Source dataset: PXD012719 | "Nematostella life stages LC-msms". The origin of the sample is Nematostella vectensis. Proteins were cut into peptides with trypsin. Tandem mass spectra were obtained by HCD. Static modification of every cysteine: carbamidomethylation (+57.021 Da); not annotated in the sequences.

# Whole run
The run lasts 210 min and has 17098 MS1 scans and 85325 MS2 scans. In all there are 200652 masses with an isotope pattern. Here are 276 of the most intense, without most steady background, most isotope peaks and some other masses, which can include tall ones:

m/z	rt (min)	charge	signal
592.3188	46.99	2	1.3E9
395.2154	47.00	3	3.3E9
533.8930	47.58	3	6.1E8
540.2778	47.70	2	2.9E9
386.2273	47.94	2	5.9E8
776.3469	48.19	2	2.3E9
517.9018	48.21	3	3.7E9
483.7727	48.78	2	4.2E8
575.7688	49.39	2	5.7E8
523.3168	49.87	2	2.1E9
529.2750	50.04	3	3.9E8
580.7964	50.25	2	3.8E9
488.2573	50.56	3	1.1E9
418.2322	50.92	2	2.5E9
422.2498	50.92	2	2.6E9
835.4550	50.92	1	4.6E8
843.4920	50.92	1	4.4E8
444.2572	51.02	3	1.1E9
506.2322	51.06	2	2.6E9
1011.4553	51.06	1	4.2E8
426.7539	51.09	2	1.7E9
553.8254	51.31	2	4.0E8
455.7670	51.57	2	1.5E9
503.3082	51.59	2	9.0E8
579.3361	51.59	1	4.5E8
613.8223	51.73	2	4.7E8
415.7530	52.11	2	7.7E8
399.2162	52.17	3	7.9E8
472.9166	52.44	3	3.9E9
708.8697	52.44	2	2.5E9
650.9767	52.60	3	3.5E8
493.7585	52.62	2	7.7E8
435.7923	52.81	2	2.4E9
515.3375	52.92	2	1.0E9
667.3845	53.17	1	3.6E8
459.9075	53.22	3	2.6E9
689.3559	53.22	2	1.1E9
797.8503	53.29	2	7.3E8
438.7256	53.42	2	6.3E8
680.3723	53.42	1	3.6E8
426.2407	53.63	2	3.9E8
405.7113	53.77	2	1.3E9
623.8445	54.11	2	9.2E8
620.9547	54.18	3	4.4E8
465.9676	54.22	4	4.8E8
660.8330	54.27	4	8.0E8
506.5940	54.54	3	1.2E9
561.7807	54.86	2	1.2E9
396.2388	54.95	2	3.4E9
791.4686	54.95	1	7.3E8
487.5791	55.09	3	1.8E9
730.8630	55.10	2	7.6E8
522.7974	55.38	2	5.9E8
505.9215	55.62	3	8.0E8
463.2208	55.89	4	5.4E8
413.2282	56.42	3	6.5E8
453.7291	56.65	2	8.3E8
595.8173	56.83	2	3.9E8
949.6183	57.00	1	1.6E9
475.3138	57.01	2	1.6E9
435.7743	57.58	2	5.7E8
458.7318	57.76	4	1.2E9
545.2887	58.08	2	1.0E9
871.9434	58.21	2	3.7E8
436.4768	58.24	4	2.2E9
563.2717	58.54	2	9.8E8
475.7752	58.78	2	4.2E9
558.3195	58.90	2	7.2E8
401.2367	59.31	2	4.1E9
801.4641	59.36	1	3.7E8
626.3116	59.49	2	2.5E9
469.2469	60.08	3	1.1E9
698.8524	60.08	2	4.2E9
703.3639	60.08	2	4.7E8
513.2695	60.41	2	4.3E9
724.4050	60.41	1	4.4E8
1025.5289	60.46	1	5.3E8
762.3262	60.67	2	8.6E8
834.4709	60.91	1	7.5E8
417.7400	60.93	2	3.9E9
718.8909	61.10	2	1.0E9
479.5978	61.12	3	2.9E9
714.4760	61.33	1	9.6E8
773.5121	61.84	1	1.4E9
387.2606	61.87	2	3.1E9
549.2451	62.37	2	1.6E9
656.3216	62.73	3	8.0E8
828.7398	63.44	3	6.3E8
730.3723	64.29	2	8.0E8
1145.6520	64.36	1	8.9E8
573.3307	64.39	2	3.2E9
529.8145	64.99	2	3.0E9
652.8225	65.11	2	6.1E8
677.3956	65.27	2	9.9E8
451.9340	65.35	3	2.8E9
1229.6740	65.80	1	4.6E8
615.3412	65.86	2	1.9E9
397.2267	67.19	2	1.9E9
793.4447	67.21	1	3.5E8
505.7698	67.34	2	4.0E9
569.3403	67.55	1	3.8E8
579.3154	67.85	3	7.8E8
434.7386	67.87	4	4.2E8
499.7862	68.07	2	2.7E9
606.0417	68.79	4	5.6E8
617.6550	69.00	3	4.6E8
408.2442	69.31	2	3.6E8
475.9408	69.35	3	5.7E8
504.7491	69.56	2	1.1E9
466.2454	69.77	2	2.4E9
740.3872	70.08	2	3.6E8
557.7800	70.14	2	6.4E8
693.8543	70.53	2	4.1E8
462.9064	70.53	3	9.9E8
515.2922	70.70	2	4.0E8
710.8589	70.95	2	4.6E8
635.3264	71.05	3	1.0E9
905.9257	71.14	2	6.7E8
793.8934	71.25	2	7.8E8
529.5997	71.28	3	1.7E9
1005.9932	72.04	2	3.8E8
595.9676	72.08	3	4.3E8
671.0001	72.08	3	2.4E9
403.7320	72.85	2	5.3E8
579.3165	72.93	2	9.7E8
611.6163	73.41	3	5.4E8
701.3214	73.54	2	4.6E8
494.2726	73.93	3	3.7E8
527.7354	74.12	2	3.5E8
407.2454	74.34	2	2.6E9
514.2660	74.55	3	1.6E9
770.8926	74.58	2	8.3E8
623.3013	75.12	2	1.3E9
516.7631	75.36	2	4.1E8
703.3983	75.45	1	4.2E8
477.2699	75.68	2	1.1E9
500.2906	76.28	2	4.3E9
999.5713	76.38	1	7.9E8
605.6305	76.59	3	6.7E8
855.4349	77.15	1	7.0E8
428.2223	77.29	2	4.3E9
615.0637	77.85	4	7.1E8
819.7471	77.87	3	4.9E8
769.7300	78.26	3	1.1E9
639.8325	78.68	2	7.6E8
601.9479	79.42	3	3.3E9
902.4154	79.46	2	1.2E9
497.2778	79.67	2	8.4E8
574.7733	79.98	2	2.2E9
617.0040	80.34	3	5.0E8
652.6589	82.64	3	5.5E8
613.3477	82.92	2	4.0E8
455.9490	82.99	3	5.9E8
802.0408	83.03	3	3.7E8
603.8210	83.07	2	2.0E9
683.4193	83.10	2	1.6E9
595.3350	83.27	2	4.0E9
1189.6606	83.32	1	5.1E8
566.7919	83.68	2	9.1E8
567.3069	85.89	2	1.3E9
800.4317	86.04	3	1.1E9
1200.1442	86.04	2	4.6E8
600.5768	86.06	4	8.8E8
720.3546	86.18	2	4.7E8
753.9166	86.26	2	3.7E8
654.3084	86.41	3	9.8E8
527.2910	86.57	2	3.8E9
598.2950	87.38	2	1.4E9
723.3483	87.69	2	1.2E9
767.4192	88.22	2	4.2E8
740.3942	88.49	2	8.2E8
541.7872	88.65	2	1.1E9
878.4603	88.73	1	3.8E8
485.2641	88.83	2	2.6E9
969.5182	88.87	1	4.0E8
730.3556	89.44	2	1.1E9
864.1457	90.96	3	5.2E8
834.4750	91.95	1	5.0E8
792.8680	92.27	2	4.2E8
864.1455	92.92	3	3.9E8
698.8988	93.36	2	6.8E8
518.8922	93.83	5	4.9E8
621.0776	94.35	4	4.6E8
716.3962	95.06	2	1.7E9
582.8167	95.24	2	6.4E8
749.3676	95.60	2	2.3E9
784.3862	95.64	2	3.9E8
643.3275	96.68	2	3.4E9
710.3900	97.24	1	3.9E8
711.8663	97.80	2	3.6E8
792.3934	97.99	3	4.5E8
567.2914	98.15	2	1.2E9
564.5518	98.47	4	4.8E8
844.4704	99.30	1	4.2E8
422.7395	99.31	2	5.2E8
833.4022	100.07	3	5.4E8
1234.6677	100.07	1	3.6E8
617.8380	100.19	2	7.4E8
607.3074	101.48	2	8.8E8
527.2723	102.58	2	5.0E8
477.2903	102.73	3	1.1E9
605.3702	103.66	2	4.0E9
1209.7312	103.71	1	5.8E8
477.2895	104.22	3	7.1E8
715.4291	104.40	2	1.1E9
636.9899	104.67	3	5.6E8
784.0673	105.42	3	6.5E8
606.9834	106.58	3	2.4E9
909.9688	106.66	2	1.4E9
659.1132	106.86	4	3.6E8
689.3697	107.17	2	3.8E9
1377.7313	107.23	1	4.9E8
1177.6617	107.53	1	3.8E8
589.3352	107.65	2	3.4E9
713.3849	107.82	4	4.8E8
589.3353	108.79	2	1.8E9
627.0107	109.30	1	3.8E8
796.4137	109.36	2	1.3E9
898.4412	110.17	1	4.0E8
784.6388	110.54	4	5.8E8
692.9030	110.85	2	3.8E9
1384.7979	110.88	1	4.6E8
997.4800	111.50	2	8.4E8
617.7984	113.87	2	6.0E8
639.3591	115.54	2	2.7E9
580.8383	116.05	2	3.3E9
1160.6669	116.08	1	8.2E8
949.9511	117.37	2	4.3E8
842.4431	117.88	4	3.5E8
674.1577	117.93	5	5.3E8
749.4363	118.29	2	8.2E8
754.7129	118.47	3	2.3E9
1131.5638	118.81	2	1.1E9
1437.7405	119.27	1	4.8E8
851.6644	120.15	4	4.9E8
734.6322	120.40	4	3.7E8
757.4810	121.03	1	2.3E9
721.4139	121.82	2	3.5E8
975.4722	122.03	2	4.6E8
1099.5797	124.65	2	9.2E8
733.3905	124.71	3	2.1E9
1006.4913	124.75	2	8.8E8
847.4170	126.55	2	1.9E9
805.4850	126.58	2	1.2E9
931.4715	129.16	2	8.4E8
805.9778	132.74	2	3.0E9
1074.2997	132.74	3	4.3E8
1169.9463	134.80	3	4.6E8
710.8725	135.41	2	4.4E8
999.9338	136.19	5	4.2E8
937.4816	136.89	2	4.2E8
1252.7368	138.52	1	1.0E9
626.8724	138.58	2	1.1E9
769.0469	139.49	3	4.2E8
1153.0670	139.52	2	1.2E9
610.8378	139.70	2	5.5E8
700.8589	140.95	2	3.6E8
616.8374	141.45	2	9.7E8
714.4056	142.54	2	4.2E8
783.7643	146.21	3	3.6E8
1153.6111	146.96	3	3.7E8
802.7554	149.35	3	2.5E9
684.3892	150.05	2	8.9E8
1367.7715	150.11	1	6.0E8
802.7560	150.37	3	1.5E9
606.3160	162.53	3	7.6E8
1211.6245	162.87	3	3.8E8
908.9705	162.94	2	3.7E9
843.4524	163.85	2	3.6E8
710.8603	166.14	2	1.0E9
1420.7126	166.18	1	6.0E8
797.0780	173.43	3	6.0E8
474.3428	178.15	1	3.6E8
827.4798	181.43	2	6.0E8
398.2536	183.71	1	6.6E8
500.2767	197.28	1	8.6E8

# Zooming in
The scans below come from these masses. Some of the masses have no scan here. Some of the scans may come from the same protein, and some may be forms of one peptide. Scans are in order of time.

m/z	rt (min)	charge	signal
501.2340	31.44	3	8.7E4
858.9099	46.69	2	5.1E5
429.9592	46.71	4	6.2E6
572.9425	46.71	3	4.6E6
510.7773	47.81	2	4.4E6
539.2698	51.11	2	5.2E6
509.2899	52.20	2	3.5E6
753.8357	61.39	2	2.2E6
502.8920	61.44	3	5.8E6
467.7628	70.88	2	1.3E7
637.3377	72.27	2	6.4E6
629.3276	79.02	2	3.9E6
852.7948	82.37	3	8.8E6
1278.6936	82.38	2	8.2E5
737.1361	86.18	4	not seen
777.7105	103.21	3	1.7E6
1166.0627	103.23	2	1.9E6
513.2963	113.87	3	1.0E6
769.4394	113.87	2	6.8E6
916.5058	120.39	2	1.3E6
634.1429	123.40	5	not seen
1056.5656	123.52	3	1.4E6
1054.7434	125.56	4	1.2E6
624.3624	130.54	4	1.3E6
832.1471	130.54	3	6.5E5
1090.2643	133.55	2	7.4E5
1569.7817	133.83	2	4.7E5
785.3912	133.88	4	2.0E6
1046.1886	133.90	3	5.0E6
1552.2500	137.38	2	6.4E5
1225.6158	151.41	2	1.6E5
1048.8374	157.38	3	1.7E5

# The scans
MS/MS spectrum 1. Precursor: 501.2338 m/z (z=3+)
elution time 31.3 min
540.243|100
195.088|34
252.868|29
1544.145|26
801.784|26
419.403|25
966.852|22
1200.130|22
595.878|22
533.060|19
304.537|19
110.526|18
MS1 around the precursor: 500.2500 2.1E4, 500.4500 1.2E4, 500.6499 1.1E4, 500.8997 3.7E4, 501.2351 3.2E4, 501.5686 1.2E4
Assigned peaks: 540.243 y9(2+), 195.088 b2
Best match: GHNIPCTHHGTNR isolated at M+1 (confidence 60%)
Protein: Multifunctional protein CAD (NEMVEDRAFT_v1g189113, A7SF31), if the peptide is right

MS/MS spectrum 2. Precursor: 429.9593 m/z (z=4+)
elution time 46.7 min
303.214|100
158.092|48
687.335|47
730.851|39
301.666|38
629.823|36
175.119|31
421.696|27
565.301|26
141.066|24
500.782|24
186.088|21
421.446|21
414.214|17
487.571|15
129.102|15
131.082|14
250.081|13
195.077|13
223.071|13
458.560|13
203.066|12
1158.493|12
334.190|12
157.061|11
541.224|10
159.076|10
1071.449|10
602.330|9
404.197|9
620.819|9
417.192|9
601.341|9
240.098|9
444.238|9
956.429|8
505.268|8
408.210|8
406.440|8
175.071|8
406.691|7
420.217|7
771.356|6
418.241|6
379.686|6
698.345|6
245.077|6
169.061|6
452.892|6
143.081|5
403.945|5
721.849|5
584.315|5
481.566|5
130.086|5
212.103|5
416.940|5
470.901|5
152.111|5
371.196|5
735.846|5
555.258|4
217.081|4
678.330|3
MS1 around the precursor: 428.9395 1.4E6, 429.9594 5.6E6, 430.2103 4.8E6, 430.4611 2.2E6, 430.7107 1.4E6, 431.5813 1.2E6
Assigned peaks: 175.119 y1, 303.214 y2, 152.111 y2(2+), 418.241 y3, 505.268 y4, 602.330 y5, 301.666 y5(2+), 444.238 y7(2+), 500.782 y8(2+), 334.190 y8(3+), 565.301 y9(2+), 629.823 y10(2+), 420.217 y10(3+), 687.335 y11(2+), 458.560 y11(3+), 730.851 y12(2+), 487.571 y12(3+), 186.088 b2, 584.315 y5-18, 620.819 y10-18(2+), 678.330 y11-18(2+), 721.849 y12-18(2+), 169.061 b2-17, 240.098 b3-17, 158.092 a2, 131.082 internal-AS-28, 141.066 internal-AS-18, 143.081 internal-AA, 159.076 internal-AS, 175.071 internal-SD-28, 203.066 internal-SD, 217.081 internal-DE-28, 245.077 internal-DE
Best match: NAASDEELREPSDKR (confidence 99%)
Protein: Multifunctional protein CAD (NEMVEDRAFT_v1g189113, A7SF31)

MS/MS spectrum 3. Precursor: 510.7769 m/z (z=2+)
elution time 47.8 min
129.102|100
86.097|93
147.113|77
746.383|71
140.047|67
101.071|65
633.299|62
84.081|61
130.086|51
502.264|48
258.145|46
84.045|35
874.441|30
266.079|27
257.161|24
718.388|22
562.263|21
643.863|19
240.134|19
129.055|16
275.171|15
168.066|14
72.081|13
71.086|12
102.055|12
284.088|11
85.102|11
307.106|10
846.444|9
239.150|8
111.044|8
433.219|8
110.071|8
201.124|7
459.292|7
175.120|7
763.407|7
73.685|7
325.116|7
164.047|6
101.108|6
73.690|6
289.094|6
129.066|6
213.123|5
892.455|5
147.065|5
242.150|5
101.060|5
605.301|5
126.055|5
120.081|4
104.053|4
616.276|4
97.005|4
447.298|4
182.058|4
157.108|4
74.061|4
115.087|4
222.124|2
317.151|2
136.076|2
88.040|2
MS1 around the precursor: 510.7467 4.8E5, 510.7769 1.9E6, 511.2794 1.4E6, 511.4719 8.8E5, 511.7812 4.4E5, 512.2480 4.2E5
Assigned peaks: 147.113 y1, 275.171 y2, 459.292 y4, 433.219 b3, 562.263 b4, 633.299 b5, 317.151 b5(2+), 746.383 b6, 874.441 b7, 129.102 y1-18, 130.086 y1-17, 257.161 y2-18, 258.145 y2-17, 616.276 b5-17, 605.301 a5, 718.388 a6, 846.444 a7, 502.264 prec-17(2+), 242.150 internal-LQ, 84.045 E-18 immonium, 84.081 K-17 immonium, 86.097 L/I immonium, 101.071 Q immonium, 101.108 K immonium, 102.055 E immonium, 120.081 F immonium
Best match: RFEEALQK (confidence 99%)
Protein: Multifunctional protein CAD (NEMVEDRAFT_v1g189113, A7SF31)

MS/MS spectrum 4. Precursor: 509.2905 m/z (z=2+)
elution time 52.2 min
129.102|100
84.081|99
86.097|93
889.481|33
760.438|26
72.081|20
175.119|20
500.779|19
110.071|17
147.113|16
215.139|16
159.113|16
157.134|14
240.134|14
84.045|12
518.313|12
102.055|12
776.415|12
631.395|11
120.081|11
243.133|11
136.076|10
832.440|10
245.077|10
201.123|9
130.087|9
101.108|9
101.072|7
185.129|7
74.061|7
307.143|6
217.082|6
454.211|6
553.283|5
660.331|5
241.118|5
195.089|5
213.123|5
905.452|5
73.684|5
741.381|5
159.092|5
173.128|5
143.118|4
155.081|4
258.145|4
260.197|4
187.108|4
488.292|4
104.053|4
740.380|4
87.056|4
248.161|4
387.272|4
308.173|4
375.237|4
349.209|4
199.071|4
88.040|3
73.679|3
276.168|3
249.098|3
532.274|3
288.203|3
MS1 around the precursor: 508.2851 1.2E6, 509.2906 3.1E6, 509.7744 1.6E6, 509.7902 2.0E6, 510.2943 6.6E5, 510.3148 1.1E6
Assigned peaks: 175.119 y1, 288.203 y2, 387.272 y3, 518.313 y4, 631.395 y5, 760.438 y6, 889.481 y7, 258.145 b2, 240.134 b2-18, 241.118 b2-17, 101.108 a1, 500.779 prec-17(2+), 72.081 V immonium, 84.045 E-18 immonium, 84.081 K-17 immonium, 86.097 L/I immonium, 102.055 E immonium, 104.053 M immonium
Best match: KEEIMVIR (confidence 99%)
Protein: Multifunctional protein CAD (NEMVEDRAFT_v1g189113, A7SF31)

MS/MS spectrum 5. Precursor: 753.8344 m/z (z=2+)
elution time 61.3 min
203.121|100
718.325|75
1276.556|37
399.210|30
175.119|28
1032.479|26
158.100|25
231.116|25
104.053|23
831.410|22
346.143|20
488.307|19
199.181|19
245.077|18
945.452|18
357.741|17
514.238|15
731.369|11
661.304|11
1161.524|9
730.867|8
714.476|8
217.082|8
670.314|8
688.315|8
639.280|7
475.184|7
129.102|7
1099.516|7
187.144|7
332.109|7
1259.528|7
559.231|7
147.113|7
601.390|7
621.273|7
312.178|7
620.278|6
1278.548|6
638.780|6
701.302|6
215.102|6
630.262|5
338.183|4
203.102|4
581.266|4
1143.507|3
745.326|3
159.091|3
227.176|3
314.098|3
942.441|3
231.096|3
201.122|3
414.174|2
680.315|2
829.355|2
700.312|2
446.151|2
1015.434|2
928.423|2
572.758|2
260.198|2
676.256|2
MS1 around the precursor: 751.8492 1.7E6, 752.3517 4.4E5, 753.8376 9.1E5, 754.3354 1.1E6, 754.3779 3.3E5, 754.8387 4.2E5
Assigned peaks: 175.119 y1, 312.178 y2, 399.210 y3, 514.238 y4, 661.304 y5, 718.325 y6, 831.410 y7, 945.452 y8, 1032.479 y9, 1161.524 y10, 581.266 y10(2+), 1276.556 y11, 638.780 y11(2+), 688.315 y12(2+), 231.116 b2, 346.143 b3, 475.184 b4, 676.256 b6, 700.312 y6-18, 701.302 y6-17, 928.423 y8-17, 1143.507 y10-18, 572.758 y10-17(2+), 1259.528 y11-17, 630.262 y11-17(2+), 203.121 a2, 745.326 prec-17(2+), 215.102 internal-VD, 217.082 internal-ES, 245.077 internal-DE, 314.098 internal-DES-18, 332.109 internal-DES, 446.151 internal-DESN, 104.053 M immonium, 639.280 y11(2+) iso1
Best match: MVDESNLGFDSHR (confidence 99%)
Protein: Multifunctional protein CAD (NEMVEDRAFT_v1g189113, A7SF31)

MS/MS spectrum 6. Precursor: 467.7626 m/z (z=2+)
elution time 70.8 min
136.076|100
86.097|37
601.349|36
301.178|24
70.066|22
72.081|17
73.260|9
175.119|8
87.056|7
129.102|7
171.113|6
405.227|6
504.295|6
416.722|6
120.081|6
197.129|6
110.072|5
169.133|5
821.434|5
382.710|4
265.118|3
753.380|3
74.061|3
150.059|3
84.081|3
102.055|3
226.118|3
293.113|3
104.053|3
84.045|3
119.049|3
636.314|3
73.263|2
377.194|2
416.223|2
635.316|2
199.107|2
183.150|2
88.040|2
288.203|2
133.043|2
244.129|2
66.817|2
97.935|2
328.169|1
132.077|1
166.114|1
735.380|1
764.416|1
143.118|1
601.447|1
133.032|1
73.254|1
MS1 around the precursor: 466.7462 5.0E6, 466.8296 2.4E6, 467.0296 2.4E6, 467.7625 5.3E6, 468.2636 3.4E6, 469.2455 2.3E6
Assigned peaks: 175.119 y1, 405.227 y3, 504.295 y4, 601.349 y5, 301.178 y5(2+), 764.416 y6, 382.710 y6(2+), 821.434 y7, 171.113 b2, 143.118 a2, 169.133 internal-PV-28, 197.129 internal-PV, 328.169 internal-PVM, 70.066 P immonium, 72.081 V immonium, 86.097 L/I immonium, 104.053 M immonium, 136.076 Y immonium
Best match: LGYPVMVR (confidence 99%)
Protein: Multifunctional protein CAD (NEMVEDRAFT_v1g189113, A7SF31)

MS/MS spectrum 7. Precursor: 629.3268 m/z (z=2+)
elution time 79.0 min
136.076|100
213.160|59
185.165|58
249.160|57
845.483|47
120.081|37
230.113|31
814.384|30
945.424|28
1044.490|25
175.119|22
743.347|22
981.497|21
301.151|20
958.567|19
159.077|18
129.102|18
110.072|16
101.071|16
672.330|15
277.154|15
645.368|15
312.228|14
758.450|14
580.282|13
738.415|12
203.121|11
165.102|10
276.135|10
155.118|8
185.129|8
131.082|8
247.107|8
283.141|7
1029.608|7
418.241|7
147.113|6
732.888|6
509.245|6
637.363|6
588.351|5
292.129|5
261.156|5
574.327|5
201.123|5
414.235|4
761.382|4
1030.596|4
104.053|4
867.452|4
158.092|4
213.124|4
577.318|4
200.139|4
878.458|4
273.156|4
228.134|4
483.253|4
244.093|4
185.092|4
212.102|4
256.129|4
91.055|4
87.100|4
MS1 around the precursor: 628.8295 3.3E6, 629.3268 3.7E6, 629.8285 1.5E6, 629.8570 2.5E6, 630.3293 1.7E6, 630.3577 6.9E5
Assigned peaks: 175.119 y1, 637.363 y5, 738.415 y6, 867.452 y7, 981.497 y8, 277.154 b2, 158.092 y1-17, 249.160 a2, 120.081 F immonium, 136.076 Y immonium
Best match: YLNETFTTLR (confidence 80%)
Protein: Multifunctional protein CAD (NEMVEDRAFT_v1g189113, A7SF31), if the peptide is right

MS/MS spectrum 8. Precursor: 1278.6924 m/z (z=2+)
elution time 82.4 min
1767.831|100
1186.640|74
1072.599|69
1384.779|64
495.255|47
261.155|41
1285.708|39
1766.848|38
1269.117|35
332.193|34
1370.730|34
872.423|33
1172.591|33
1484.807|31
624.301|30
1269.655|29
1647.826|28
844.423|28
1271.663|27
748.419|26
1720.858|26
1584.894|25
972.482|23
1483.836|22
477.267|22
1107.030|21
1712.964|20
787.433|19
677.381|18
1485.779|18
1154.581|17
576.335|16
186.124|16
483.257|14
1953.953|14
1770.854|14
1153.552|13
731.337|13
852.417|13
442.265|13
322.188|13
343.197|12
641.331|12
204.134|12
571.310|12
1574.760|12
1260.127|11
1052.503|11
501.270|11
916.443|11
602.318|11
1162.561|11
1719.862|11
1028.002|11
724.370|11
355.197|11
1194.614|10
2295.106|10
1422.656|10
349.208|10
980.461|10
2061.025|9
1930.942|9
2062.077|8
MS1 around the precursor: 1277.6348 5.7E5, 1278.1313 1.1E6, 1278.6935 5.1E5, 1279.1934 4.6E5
Assigned peaks: 349.208 y3, 477.267 y4, 576.335 y5, 677.381 y6, 748.419 y7, 1072.599 y10, 1186.640 y11, 1285.708 y12, 1384.779 y13, 1483.836 y14, 1584.894 y15, 1712.964 y16, 442.265 b4, 571.310 b5, 731.337 b6, 844.423 b7, 972.482 b8, 1172.591 b10, 1271.663 b11, 1370.730 b12, 1154.581 b10-18, 343.197 internal-IQT
Best match: ALKEECIQTVVVNPNIATVQTTK (confidence 99%)
Protein: Multifunctional protein CAD (NEMVEDRAFT_v1g189113, A7SF31)

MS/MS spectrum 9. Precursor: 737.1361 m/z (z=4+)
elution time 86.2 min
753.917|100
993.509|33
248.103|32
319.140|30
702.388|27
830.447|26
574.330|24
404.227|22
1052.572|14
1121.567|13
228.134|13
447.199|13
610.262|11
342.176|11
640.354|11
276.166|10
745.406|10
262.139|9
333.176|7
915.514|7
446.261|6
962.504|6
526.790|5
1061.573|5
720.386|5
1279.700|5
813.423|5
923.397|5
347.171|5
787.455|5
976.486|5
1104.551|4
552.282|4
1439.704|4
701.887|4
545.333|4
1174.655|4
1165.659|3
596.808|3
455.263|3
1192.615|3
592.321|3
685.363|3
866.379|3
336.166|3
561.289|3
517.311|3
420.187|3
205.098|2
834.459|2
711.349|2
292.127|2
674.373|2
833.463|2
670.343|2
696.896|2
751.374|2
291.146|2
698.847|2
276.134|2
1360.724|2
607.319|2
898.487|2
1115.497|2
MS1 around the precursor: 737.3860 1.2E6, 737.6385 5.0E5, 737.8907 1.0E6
Assigned peaks: no ion series assigned
Best match: not identified

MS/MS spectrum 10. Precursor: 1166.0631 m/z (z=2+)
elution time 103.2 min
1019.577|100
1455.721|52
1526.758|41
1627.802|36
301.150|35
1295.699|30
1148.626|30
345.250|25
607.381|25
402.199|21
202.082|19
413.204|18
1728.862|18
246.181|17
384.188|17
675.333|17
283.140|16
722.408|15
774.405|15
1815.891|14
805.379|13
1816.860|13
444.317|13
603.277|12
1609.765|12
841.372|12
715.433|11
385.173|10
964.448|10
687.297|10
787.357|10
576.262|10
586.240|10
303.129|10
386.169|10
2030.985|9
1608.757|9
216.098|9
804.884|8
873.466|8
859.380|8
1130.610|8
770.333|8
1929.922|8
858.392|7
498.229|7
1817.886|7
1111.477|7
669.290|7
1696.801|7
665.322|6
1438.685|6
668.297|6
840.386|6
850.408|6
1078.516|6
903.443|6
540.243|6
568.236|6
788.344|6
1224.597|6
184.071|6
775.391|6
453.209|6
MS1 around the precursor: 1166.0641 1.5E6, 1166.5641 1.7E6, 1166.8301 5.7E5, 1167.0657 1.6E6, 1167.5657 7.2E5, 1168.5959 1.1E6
Assigned peaks: 246.181 y2, 345.250 y3, 444.317 y4, 607.381 y5, 722.408 y6, 1019.577 y9, 1148.626 y10, 1295.699 y11, 1455.721 y12, 1526.758 y13, 1627.802 y14, 1728.862 y15, 1815.891 y16, 1929.922 y17, 2030.985 y18, 202.082 b2, 301.150 b3, 402.199 b4, 603.277 b6, 1130.610 y10-18, 1438.685 y12-17, 184.071 b2-18, 283.140 b3-18, 384.188 b4-18, 385.173 b4-17, 498.229 b5-18, 586.240 b6-17, 687.297 b7-17, 787.357 b8-18, 788.344 b8-17, 858.392 b9-18, 859.380 b9-17, 216.098 internal-TN, 303.129 internal-TNS, 413.204 internal-PSLD, 576.262 internal-PSLDY, 675.333 internal-PSLDYV
Best match: NSVTNSTTACFEPSLDYVVVK (confidence 99%)
Protein: Multifunctional protein CAD (NEMVEDRAFT_v1g189113, A7SF31)

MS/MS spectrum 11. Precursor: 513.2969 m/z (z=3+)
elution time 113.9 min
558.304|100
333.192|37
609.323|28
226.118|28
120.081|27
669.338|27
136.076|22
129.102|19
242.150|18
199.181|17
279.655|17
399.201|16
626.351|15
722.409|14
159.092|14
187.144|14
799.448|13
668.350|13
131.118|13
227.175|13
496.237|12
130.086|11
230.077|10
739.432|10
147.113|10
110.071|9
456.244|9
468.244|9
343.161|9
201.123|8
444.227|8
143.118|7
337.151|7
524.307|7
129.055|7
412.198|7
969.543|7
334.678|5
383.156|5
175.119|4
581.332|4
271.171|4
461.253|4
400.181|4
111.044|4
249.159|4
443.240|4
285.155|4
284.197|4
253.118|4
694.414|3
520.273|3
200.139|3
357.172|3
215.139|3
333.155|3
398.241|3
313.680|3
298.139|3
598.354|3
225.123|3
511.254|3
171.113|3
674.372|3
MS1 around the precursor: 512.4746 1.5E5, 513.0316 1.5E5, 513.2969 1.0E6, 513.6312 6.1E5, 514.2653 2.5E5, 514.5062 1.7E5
Assigned peaks: 147.113 y1, 333.192 y2, 461.253 y3, 558.304 y4, 279.655 y4(2+), 799.448 y6, 969.543 y8, 227.175 b2, 456.244 b4, 626.351 b6, 739.432 b7, 129.102 y1-18, 130.086 y1-17, 443.240 y3-18, 444.227 y3-17, 669.338 y5-17, 609.323 b6-17, 722.409 b7-17, 199.181 a2, 598.354 a6, 143.118 internal-IG-28, 171.113 internal-IG, 226.118 internal-QP, 230.077 internal-DN, 242.150 internal-LQ, 284.197 internal-IGI, 285.155 internal-NIG, 343.161 internal-LDN, 398.241 internal-NIGI, 400.181 internal-DNIG, 412.198 internal-PQW, 159.092 W immonium
Best match: LLDNIGILQPQWK (confidence 99%)
Protein: Multifunctional protein CAD (NEMVEDRAFT_v1g189113, A7SF31)

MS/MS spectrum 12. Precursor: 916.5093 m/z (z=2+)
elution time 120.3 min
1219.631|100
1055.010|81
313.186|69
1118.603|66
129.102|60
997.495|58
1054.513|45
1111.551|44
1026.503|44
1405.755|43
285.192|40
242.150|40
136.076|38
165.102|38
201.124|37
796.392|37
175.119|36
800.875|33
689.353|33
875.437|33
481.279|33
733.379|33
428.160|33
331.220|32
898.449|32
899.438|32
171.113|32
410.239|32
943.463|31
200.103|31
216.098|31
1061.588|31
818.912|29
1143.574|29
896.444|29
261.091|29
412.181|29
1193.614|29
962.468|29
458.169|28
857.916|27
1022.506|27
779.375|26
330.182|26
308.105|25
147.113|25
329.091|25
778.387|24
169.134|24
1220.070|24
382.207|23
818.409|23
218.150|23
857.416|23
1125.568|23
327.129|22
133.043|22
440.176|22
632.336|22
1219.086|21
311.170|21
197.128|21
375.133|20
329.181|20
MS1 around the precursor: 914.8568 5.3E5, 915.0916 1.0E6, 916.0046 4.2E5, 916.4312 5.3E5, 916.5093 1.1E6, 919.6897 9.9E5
Assigned peaks: 147.113 y1, 218.150 y2, 1061.588 y9, 1118.603 y10, 1405.755 y13, 171.113 b2, 242.150 b3, 313.186 b4, 129.102 y1-18, 201.124 y2-17, 285.192 a4, 200.103 internal-GAA
Best match: IGAALSVTGPFNMQLIAK isolated at M+1 (confidence 99%)
Protein: Multifunctional protein CAD (NEMVEDRAFT_v1g189113, A7SF31)

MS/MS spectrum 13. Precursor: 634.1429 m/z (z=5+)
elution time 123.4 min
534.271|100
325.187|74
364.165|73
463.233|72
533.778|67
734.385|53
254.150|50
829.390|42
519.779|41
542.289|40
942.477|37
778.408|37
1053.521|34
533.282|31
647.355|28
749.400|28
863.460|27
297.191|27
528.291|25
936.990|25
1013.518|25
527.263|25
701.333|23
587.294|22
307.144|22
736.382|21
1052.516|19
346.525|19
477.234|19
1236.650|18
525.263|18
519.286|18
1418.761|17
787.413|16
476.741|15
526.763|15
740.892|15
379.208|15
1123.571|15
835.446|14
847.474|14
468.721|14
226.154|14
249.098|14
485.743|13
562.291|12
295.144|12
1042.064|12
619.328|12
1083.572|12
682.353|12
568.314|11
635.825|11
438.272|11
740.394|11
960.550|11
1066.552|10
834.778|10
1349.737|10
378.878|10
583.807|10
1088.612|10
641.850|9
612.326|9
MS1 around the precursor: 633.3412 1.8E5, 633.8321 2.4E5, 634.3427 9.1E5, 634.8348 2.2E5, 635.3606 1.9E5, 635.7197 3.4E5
Assigned peaks: 307.144 y2, 364.165 y3, 463.233 y4, 534.271 y5, 647.355 y6, 734.385 y7, 847.474 y8, 960.550 y9, 1088.612 y10, 641.850 y12(2+), 778.408 y14(2+), 863.460 y16(2+), 936.990 y17(2+), 1042.064 y19(2+), 379.208 b3, 485.743 b8(2+), 1083.572 b9, 542.289 b9(2+), 749.400 b13(2+), 249.098 b2-17, 476.741 b8-18(2+), 477.234 b8-17(2+), 1066.552 b9-17, 533.282 b9-18(2+), 533.778 b9-17(2+), 740.394 b13-18(2+), 740.892 b13-17(2+), 325.187 internal-NPI
Best match: QHIHDKNPIPLFGICLGHQLLSLAVGCK isolated at M+1 (confidence 99%)
Protein: Multifunctional protein CAD (NEMVEDRAFT_v1g189113, A7SF31)

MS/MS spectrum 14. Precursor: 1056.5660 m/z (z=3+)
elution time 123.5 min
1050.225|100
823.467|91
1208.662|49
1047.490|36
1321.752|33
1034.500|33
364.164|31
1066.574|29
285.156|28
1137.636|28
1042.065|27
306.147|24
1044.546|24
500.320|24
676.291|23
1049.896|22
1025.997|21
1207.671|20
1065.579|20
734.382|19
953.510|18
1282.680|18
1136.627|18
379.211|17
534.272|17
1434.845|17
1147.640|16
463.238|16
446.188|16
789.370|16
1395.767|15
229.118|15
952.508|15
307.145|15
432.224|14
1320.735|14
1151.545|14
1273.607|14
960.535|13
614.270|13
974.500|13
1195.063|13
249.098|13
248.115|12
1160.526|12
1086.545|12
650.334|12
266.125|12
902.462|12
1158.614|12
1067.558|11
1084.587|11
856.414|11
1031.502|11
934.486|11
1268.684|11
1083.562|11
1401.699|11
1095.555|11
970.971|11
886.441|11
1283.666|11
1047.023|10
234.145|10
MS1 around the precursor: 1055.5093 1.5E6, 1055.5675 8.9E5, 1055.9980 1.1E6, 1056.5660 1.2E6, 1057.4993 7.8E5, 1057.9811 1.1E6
Assigned peaks: 307.145 y2, 364.164 y3, 463.238 y4, 534.272 y5, 734.382 y7, 1282.680 y12, 1395.767 y13, 1042.065 y19(2+), 266.125 b2, 379.211 b3, 1083.562 b9, 1207.671 y11-18, 1208.662 y11-17, 248.115 b2-18, 249.098 b2-17, 614.270 b5-17, 856.414 b7-17, 1065.579 b9-18, 1049.896 prec-18(3+), 1050.225 prec-17(3+), 1066.574 b9-18 iso1
Best match: QHIHDKNPIPLFGICLGHQLLSLAVGCK isolated at M+2 (confidence 80%) / QHIHDKN(+0.98)PIPLFGICLGHQLLSLAVGCK isolated at M+1 (confidence 5%)
Protein: Multifunctional protein CAD (NEMVEDRAFT_v1g189113, A7SF31)

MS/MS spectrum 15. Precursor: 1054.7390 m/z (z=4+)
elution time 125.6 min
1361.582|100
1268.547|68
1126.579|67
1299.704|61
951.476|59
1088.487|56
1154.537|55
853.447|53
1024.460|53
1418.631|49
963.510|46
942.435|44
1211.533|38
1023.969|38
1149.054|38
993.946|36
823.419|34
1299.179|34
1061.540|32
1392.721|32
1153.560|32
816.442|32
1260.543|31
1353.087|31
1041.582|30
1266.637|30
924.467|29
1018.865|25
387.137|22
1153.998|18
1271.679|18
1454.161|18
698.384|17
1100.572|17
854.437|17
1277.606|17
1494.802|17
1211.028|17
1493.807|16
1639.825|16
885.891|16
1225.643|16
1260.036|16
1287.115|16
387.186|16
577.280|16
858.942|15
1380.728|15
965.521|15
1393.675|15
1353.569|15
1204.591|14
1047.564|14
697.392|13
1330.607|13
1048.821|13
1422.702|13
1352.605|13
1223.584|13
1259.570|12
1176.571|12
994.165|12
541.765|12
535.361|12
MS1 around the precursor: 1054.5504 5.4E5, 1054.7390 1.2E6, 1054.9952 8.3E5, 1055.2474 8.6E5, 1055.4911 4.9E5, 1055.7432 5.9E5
Assigned peaks: 853.447 y7, 924.467 y8, 1061.540 y9, 1176.571 y10, 1277.606 y11, 885.891 y15(2+), 942.435 y16(2+), 1023.969 y17(2+), 1088.487 y18(2+), 1153.998 y19(2+), 1211.028 y20(2+), 1268.547 y21(2+), 1361.582 y22(2+), 535.361 b5, 1380.728 b13, 1493.807 b14, 387.186 y3-18, 1260.036 y21-17(2+), 1353.087 y22-17(2+), 1211.533 y20(2+) iso1, 1260.543 y21-17(2+) iso1, 1494.802 b14 iso1
Best match: VKPPLVTAEDQMALWDNMEYIDCFATDHAPHTIEEK isolated at M+1 (confidence 80%) / VKPPLVTAEDQ(+0.98)MALWDNMEYIDCFATDHAPHTIEEK (confidence 5%)
Protein: Multifunctional protein CAD (NEMVEDRAFT_v1g189113, A7SF31)

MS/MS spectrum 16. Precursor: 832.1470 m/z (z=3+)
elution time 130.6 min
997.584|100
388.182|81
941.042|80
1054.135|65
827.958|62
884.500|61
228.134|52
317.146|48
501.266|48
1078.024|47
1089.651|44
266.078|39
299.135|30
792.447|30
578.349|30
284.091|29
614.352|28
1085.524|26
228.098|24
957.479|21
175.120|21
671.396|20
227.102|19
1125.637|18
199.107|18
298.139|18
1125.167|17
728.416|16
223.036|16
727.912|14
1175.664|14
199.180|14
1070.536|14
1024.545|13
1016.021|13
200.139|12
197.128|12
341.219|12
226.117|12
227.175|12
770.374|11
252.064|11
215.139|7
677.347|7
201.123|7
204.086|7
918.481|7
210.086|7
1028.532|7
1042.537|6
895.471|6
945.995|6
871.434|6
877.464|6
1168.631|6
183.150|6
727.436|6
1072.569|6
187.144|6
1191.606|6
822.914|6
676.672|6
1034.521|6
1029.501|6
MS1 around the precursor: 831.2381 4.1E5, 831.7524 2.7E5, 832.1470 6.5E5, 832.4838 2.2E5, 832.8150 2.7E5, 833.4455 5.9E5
Assigned peaks: 175.120 y1, 578.349 y10(2+), 727.912 y13(2+), 792.447 y14(2+), 827.958 y15(2+), 884.500 y16(2+), 941.042 y17(2+), 997.584 y18(2+), 1054.135 y19(2+), 1089.651 y20(2+), 1125.167 y21(2+), 317.146 b3, 388.182 b4, 501.266 b5, 614.352 b6, 727.436 b7, 228.098 b2-18, 299.135 b3-18, 197.128 internal-PV, 199.180 internal-IL-28, 227.175 internal-IL, 728.416 y13(2+) iso1
Best match: (+43.01)-TTAAILLLAELADRPVHIAHVAR (confidence 85%)
Protein: Multifunctional protein CAD (NEMVEDRAFT_v1g189113, A7SF31)

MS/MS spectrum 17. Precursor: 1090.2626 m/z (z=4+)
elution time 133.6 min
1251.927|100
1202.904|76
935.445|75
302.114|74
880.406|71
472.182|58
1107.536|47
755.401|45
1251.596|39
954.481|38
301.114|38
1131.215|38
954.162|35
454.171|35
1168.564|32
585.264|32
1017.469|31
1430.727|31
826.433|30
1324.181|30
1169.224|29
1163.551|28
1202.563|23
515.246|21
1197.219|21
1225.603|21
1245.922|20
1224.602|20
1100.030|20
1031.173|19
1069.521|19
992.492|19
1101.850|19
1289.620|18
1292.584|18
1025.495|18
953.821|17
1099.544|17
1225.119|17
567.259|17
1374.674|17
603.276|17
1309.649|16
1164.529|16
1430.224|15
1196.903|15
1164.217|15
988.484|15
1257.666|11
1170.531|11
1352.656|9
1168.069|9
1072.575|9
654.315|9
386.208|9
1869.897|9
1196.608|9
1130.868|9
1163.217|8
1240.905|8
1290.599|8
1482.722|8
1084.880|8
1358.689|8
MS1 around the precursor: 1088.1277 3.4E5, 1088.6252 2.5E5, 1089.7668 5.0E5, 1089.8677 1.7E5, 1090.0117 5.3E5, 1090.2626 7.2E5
Assigned peaks: 386.208 y4, 654.315 y6, 880.406 y8, 1017.469 y9, 1164.529 y10, 1292.584 y11, 1869.897 y16, 935.445 y16(2+), 1099.544 y19(2+), 1168.069 y20(2+), 1224.602 y21(2+), 1309.649 y23(2+), 954.481 y25(3+), 1107.536 y29(3+), 1131.215 y30(3+), 1169.224 y31(3+), 1202.904 y32(3+), 1251.927 y33(3+), 1289.620 y34(3+), 302.114 b2, 603.276 b5, 472.182 b4-18, 585.264 b5-18, 301.114 internal-NAN(+0.98), 1168.564 y20(2+) iso1
Best match: DWSTLFTNAN(+0.98)DQTNEGIIHNTLPFFSVQFHPEHMGGPR isolated at M+2 (confidence 20%) / DWSTLFTN(+0.98)ANDQTNEGIIHNTLPFFSVQFHPEHMGGPR isolated at M+2 (confidence 20%) / DWSTLFTNANDQTN(+0.98)EGIIHNTLPFFSVQFHPEHMGGPR isolated at M+2 (confidence 20%) / DWSTLFTNANDQTNEGIIHNTLPFFSVQFHPEHMGGPR isolated at M+3 (confidence 15%)
Protein: Multifunctional protein CAD (NEMVEDRAFT_v1g189113, A7SF31), if the peptide is right

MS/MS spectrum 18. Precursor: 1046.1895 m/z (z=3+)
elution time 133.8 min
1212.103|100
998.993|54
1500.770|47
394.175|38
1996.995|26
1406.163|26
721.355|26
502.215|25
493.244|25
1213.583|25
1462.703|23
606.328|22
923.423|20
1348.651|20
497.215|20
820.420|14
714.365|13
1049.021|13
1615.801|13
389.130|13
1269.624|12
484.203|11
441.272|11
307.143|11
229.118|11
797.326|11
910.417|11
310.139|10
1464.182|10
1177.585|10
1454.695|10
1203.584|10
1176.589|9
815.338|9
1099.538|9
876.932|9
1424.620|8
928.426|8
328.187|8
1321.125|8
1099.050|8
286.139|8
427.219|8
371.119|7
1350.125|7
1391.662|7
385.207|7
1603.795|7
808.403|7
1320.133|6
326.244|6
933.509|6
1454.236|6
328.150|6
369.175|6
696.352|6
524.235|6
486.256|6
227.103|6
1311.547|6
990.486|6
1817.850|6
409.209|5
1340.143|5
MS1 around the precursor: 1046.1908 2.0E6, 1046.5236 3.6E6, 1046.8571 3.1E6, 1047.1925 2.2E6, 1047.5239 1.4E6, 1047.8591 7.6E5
Assigned peaks: 307.143 y2, 394.175 y3, 493.244 y4, 606.328 y5, 721.355 y6, 820.420 y7, 933.509 y8, 1176.589 y10, 1500.770 y13, 1615.801 y14, 808.403 y14(2+), 876.932 y15(2+), 1996.995 y17, 998.993 y17(2+), 1099.050 y19(2+), 1212.103 y21(2+), 1269.624 y22(2+), 1320.133 y23(2+), 1348.651 y24(2+), 1406.163 y25(2+), 1462.703 y26(2+), 326.244 b3, 441.272 b4, 714.365 b7, 990.486 y17-17(2+), 1203.584 y21-17(2+), 1340.143 y24-17(2+), 696.352 b7-18, 227.103 internal-PE, 229.118 internal-ID, 286.139 internal-IDG, 310.139 internal-PET-18, 328.150 internal-PET, 328.187 internal-VID, 385.207 internal-VIDG, 389.130 internal-DGTD, 427.219 internal-PETV, 497.215 internal-PFHD, 1177.585 y10 iso1
Best match: IVIDGTDPETVPFHDPNLENLVDIVSCK (confidence 99%)
Protein: Multifunctional protein CAD (NEMVEDRAFT_v1g189113, A7SF31)

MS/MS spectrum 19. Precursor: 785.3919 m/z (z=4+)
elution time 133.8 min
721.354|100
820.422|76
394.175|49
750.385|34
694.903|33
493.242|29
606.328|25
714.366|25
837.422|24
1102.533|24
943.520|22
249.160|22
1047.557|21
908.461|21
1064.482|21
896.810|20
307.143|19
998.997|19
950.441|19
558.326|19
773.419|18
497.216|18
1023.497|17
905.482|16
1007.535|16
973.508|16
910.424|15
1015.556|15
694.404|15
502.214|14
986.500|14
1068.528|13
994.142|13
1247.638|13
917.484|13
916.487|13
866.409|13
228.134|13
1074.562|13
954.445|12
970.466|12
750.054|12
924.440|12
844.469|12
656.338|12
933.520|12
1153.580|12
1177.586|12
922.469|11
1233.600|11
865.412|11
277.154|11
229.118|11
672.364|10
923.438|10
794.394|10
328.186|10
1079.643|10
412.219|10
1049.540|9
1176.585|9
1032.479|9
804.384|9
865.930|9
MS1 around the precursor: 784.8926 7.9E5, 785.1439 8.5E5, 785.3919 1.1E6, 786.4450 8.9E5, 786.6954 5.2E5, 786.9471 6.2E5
Assigned peaks: 307.143 y2, 394.175 y3, 493.242 y4, 606.328 y5, 721.354 y6, 820.422 y7, 933.520 y8, 1047.557 y9, 1176.585 y10, 998.997 y17(2+), 714.366 b7, 924.440 b17(2+), 1102.533 b20(2+), 916.487 y8-17, 1023.497 b10-18, 328.186 internal-VID, 497.216 internal-PFHD, 917.484 y8-17 iso1, 1177.586 y10 iso1
Best match: IVIDGTDPETVPFHDPNLENLVDIVSCK isolated at M+2 (confidence 90%)
Protein: Multifunctional protein CAD (NEMVEDRAFT_v1g189113, A7SF31)

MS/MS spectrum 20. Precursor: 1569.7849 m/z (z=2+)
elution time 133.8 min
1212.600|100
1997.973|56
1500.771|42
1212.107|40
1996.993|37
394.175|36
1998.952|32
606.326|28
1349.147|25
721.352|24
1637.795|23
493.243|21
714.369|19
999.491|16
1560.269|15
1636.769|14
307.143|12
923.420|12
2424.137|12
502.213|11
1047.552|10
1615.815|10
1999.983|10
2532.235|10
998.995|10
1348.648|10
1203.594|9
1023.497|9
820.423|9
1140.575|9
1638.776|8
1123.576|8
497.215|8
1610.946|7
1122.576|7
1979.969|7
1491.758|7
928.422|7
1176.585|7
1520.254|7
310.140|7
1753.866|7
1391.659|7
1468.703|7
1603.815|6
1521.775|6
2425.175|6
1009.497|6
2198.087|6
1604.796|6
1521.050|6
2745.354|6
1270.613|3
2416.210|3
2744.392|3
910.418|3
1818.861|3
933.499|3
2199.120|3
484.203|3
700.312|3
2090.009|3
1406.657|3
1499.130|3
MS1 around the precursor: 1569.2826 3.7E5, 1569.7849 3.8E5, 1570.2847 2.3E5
Assigned peaks: 307.143 y2, 394.175 y3, 493.243 y4, 606.326 y5, 721.352 y6, 820.423 y7, 933.499 y8, 1047.552 y9, 1176.585 y10, 1500.771 y13, 1615.815 y14, 1996.993 y17, 998.995 y17(2+), 1212.107 y21(2+), 1348.648 y24(2+), 714.369 b7, 1140.575 b11, 1521.775 b14, 1636.769 b15, 2090.009 b19, 2416.210 b22, 1979.969 y17-17, 1203.594 y21-17(2+), 1023.497 b10-18, 1122.576 b11-18, 1560.269 prec-17(2+), 497.215 internal-PFHD, 999.491 y17(2+) iso1, 1123.576 b11-18 iso1, 1212.600 y21(2+) iso1, 1349.147 y24(2+) iso1
Best match: IVIDGTDPETVPFHDPNLENLVDIVSCK isolated at M+2 (confidence 99%)
Protein: Multifunctional protein CAD (NEMVEDRAFT_v1g189113, A7SF31)

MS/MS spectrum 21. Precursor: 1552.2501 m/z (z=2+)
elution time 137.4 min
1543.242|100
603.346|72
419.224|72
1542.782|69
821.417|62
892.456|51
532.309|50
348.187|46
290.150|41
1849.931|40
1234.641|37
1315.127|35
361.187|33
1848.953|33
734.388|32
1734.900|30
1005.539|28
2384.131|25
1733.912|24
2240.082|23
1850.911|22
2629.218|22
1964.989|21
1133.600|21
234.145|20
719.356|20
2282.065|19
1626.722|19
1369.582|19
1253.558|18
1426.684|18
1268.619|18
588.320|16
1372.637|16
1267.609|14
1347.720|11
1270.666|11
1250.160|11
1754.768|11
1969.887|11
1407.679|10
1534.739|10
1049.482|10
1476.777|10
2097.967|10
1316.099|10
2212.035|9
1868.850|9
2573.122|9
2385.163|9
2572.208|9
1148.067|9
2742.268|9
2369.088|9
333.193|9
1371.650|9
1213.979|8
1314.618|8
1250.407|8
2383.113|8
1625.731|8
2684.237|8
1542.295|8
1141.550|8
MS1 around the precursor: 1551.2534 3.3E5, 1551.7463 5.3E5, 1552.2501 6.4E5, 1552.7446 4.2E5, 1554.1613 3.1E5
Assigned peaks: 234.145 y2, 348.187 y3, 419.224 y4, 532.309 y5, 603.346 y6, 734.388 y7, 821.417 y8, 892.456 y9, 1005.539 y10, 1133.600 y11, 1234.641 y12, 1347.720 y13, 1476.777 y14, 1733.912 y16, 1848.953 y17, 1314.618 y26(2+), 290.150 b3, 361.187 b4, 588.320 b7, 719.356 b8, 1253.558 b14, 1625.731 b17, 1754.768 b18, 1049.482 b12-18, 333.193 a4, 1315.127 y26(2+) iso1, 1626.722 b17 iso1
Best match: AAFALGGMGSGFADDKEELTQLASMALANSK isolated at M+2 (confidence 50%) / AAFALGGMGSGFADDKEELTQ(+0.98)LASMALANSK isolated at M+1 (confidence 45%)
Protein: Multifunctional protein CAD (NEMVEDRAFT_v1g189113, A7SF31)

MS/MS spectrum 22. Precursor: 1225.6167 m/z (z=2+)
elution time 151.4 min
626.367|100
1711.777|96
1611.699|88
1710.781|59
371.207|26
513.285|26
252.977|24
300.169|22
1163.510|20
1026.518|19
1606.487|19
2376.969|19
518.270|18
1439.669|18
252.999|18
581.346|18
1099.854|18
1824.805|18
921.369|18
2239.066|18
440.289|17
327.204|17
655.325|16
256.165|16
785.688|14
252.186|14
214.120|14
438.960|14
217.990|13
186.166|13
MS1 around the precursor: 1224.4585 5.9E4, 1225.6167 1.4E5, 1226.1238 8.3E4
Assigned peaks: 518.270 y4, 655.325 y5, 1163.510 y9, 1439.669 y11, 1611.699 y13, 1710.781 y14, 300.169 b2, 371.207 b3, 513.285 b5, 626.367 b6, 214.120 internal-AAA, 256.165 internal-AAL, 327.204 internal-AAAL, 1711.777 y14 iso1
Best match: IWAAALIVGDYIEEYSHWNAK isolated at M+1 (confidence 99%)
Protein: Multifunctional protein CAD (NEMVEDRAFT_v1g189113, A7SF31)

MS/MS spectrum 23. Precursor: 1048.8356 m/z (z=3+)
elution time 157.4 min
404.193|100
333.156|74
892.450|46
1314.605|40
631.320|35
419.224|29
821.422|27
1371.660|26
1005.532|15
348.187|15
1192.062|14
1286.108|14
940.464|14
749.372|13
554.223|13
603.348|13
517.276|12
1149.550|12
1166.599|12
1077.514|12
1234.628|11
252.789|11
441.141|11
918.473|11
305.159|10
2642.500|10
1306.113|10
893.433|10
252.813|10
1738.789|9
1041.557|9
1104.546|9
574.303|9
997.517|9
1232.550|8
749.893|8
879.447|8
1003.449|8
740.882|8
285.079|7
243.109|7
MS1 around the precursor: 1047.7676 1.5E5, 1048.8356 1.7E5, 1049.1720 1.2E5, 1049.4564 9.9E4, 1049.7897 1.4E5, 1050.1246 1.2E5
Assigned peaks: 348.187 y3, 419.224 y4, 603.348 y6, 821.422 y8, 892.450 y9, 1005.532 y10, 1234.628 y12, 1192.062 y23(2+), 1286.108 y25(2+), 1314.605 y26(2+), 333.156 b3, 404.193 b4, 517.276 b5, 574.303 b6, 631.320 b7, 1306.113 y26-17(2+), 305.159 a3
Best match: (+43.01)-AAFALGGMGSGFADDKEELTQLASMALANSK (confidence 40%)
Protein: Multifunctional protein CAD (NEMVEDRAFT_v1g189113, A7SF31), if the peptide is right

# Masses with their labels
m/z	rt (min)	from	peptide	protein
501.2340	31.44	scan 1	GHNIPCTHHGTNR isolated at M+1 (uncertain)	Multifunctional protein CAD (A7SF31), if the peptide is right
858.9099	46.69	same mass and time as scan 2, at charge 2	NAASDEELREPSDKR	Multifunctional protein CAD (A7SF31)
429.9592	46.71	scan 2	NAASDEELREPSDKR	Multifunctional protein CAD (A7SF31)
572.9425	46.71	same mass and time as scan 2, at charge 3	NAASDEELREPSDKR	Multifunctional protein CAD (A7SF31)
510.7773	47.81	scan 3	RFEEALQK	Multifunctional protein CAD (A7SF31)
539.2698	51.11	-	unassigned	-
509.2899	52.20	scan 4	KEEIMVIR	Multifunctional protein CAD (A7SF31)
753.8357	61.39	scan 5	MVDESNLGFDSHR	Multifunctional protein CAD (A7SF31)
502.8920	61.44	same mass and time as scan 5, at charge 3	MVDESNLGFDSHR	Multifunctional protein CAD (A7SF31)
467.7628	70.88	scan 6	LGYPVMVR	Multifunctional protein CAD (A7SF31)
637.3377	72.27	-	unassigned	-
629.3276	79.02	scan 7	YLNETFTTLR (uncertain)	Multifunctional protein CAD (A7SF31), if the peptide is right
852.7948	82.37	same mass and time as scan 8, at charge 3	ALKEECIQTVVVNPNIATVQTTK	Multifunctional protein CAD (A7SF31)
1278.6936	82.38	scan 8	ALKEECIQTVVVNPNIATVQTTK	Multifunctional protein CAD (A7SF31)
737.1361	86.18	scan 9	unassigned	-
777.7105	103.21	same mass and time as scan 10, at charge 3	NSVTNSTTACFEPSLDYVVVK	Multifunctional protein CAD (A7SF31)
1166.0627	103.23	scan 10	NSVTNSTTACFEPSLDYVVVK	Multifunctional protein CAD (A7SF31)
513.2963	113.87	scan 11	LLDNIGILQPQWK	Multifunctional protein CAD (A7SF31)
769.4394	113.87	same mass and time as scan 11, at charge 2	LLDNIGILQPQWK	Multifunctional protein CAD (A7SF31)
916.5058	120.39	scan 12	IGAALSVTGPFNMQLIAK isolated at M+1	Multifunctional protein CAD (A7SF31)
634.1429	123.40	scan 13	QHIHDKNPIPLFGICLGHQLLSLAVGCK isolated at M+1	Multifunctional protein CAD (A7SF31)
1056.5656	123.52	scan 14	QHIHDKNPIPLFGICLGHQLLSLAVGCK isolated at M+2 (uncertain)	Multifunctional protein CAD (A7SF31)
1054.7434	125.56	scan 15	VKPPLVTAEDQMALWDNMEYIDCFATDHAPHTIEEK isolated at M+1 (uncertain)	Multifunctional protein CAD (A7SF31)
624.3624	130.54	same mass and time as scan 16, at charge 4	(+43.01)-TTAAILLLAELADRPVHIAHVAR	Multifunctional protein CAD (A7SF31)
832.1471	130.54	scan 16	(+43.01)-TTAAILLLAELADRPVHIAHVAR	Multifunctional protein CAD (A7SF31)
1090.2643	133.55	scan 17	DWSTLFTNAN(+0.98)DQTNEGIIHNTLPFFSVQFHPEHMGGPR isolated at M+2 (only a guess)	Multifunctional protein CAD (A7SF31), if the peptide is right
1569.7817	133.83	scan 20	IVIDGTDPETVPFHDPNLENLVDIVSCK isolated at M+2	Multifunctional protein CAD (A7SF31)
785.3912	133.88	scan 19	IVIDGTDPETVPFHDPNLENLVDIVSCK isolated at M+2	Multifunctional protein CAD (A7SF31)
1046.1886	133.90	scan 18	IVIDGTDPETVPFHDPNLENLVDIVSCK	Multifunctional protein CAD (A7SF31)
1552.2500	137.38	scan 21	AAFALGGMGSGFADDKEELTQLASMALANSK isolated at M+2 (uncertain)	Multifunctional protein CAD (A7SF31)
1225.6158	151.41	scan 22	IWAAALIVGDYIEEYSHWNAK isolated at M+1	Multifunctional protein CAD (A7SF31)
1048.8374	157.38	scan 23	(+43.01)-AAFALGGMGSGFADDKEELTQLASMALANSK (only a guess)	Multifunctional protein CAD (A7SF31), if the peptide is right

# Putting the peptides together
- Scans 2, 3, 4, 5, 6, 8, 10, 11, 12, 13, 14, 15, 16, 18, 19, 20, 21 and 22: 15 peptides of Multifunctional protein CAD (NEMVEDRAFT_v1g189113, A7SF31). These scans cover residues 81-101, 138-165, 242-269, 423-445, 549-587, 721-741, 773-780, 784-811, 1058-1070, 1193-1210, 1604-1634 and 1669-1704 of its 2213 residues. Scans 1, 7, 17 and 23 may belong here too.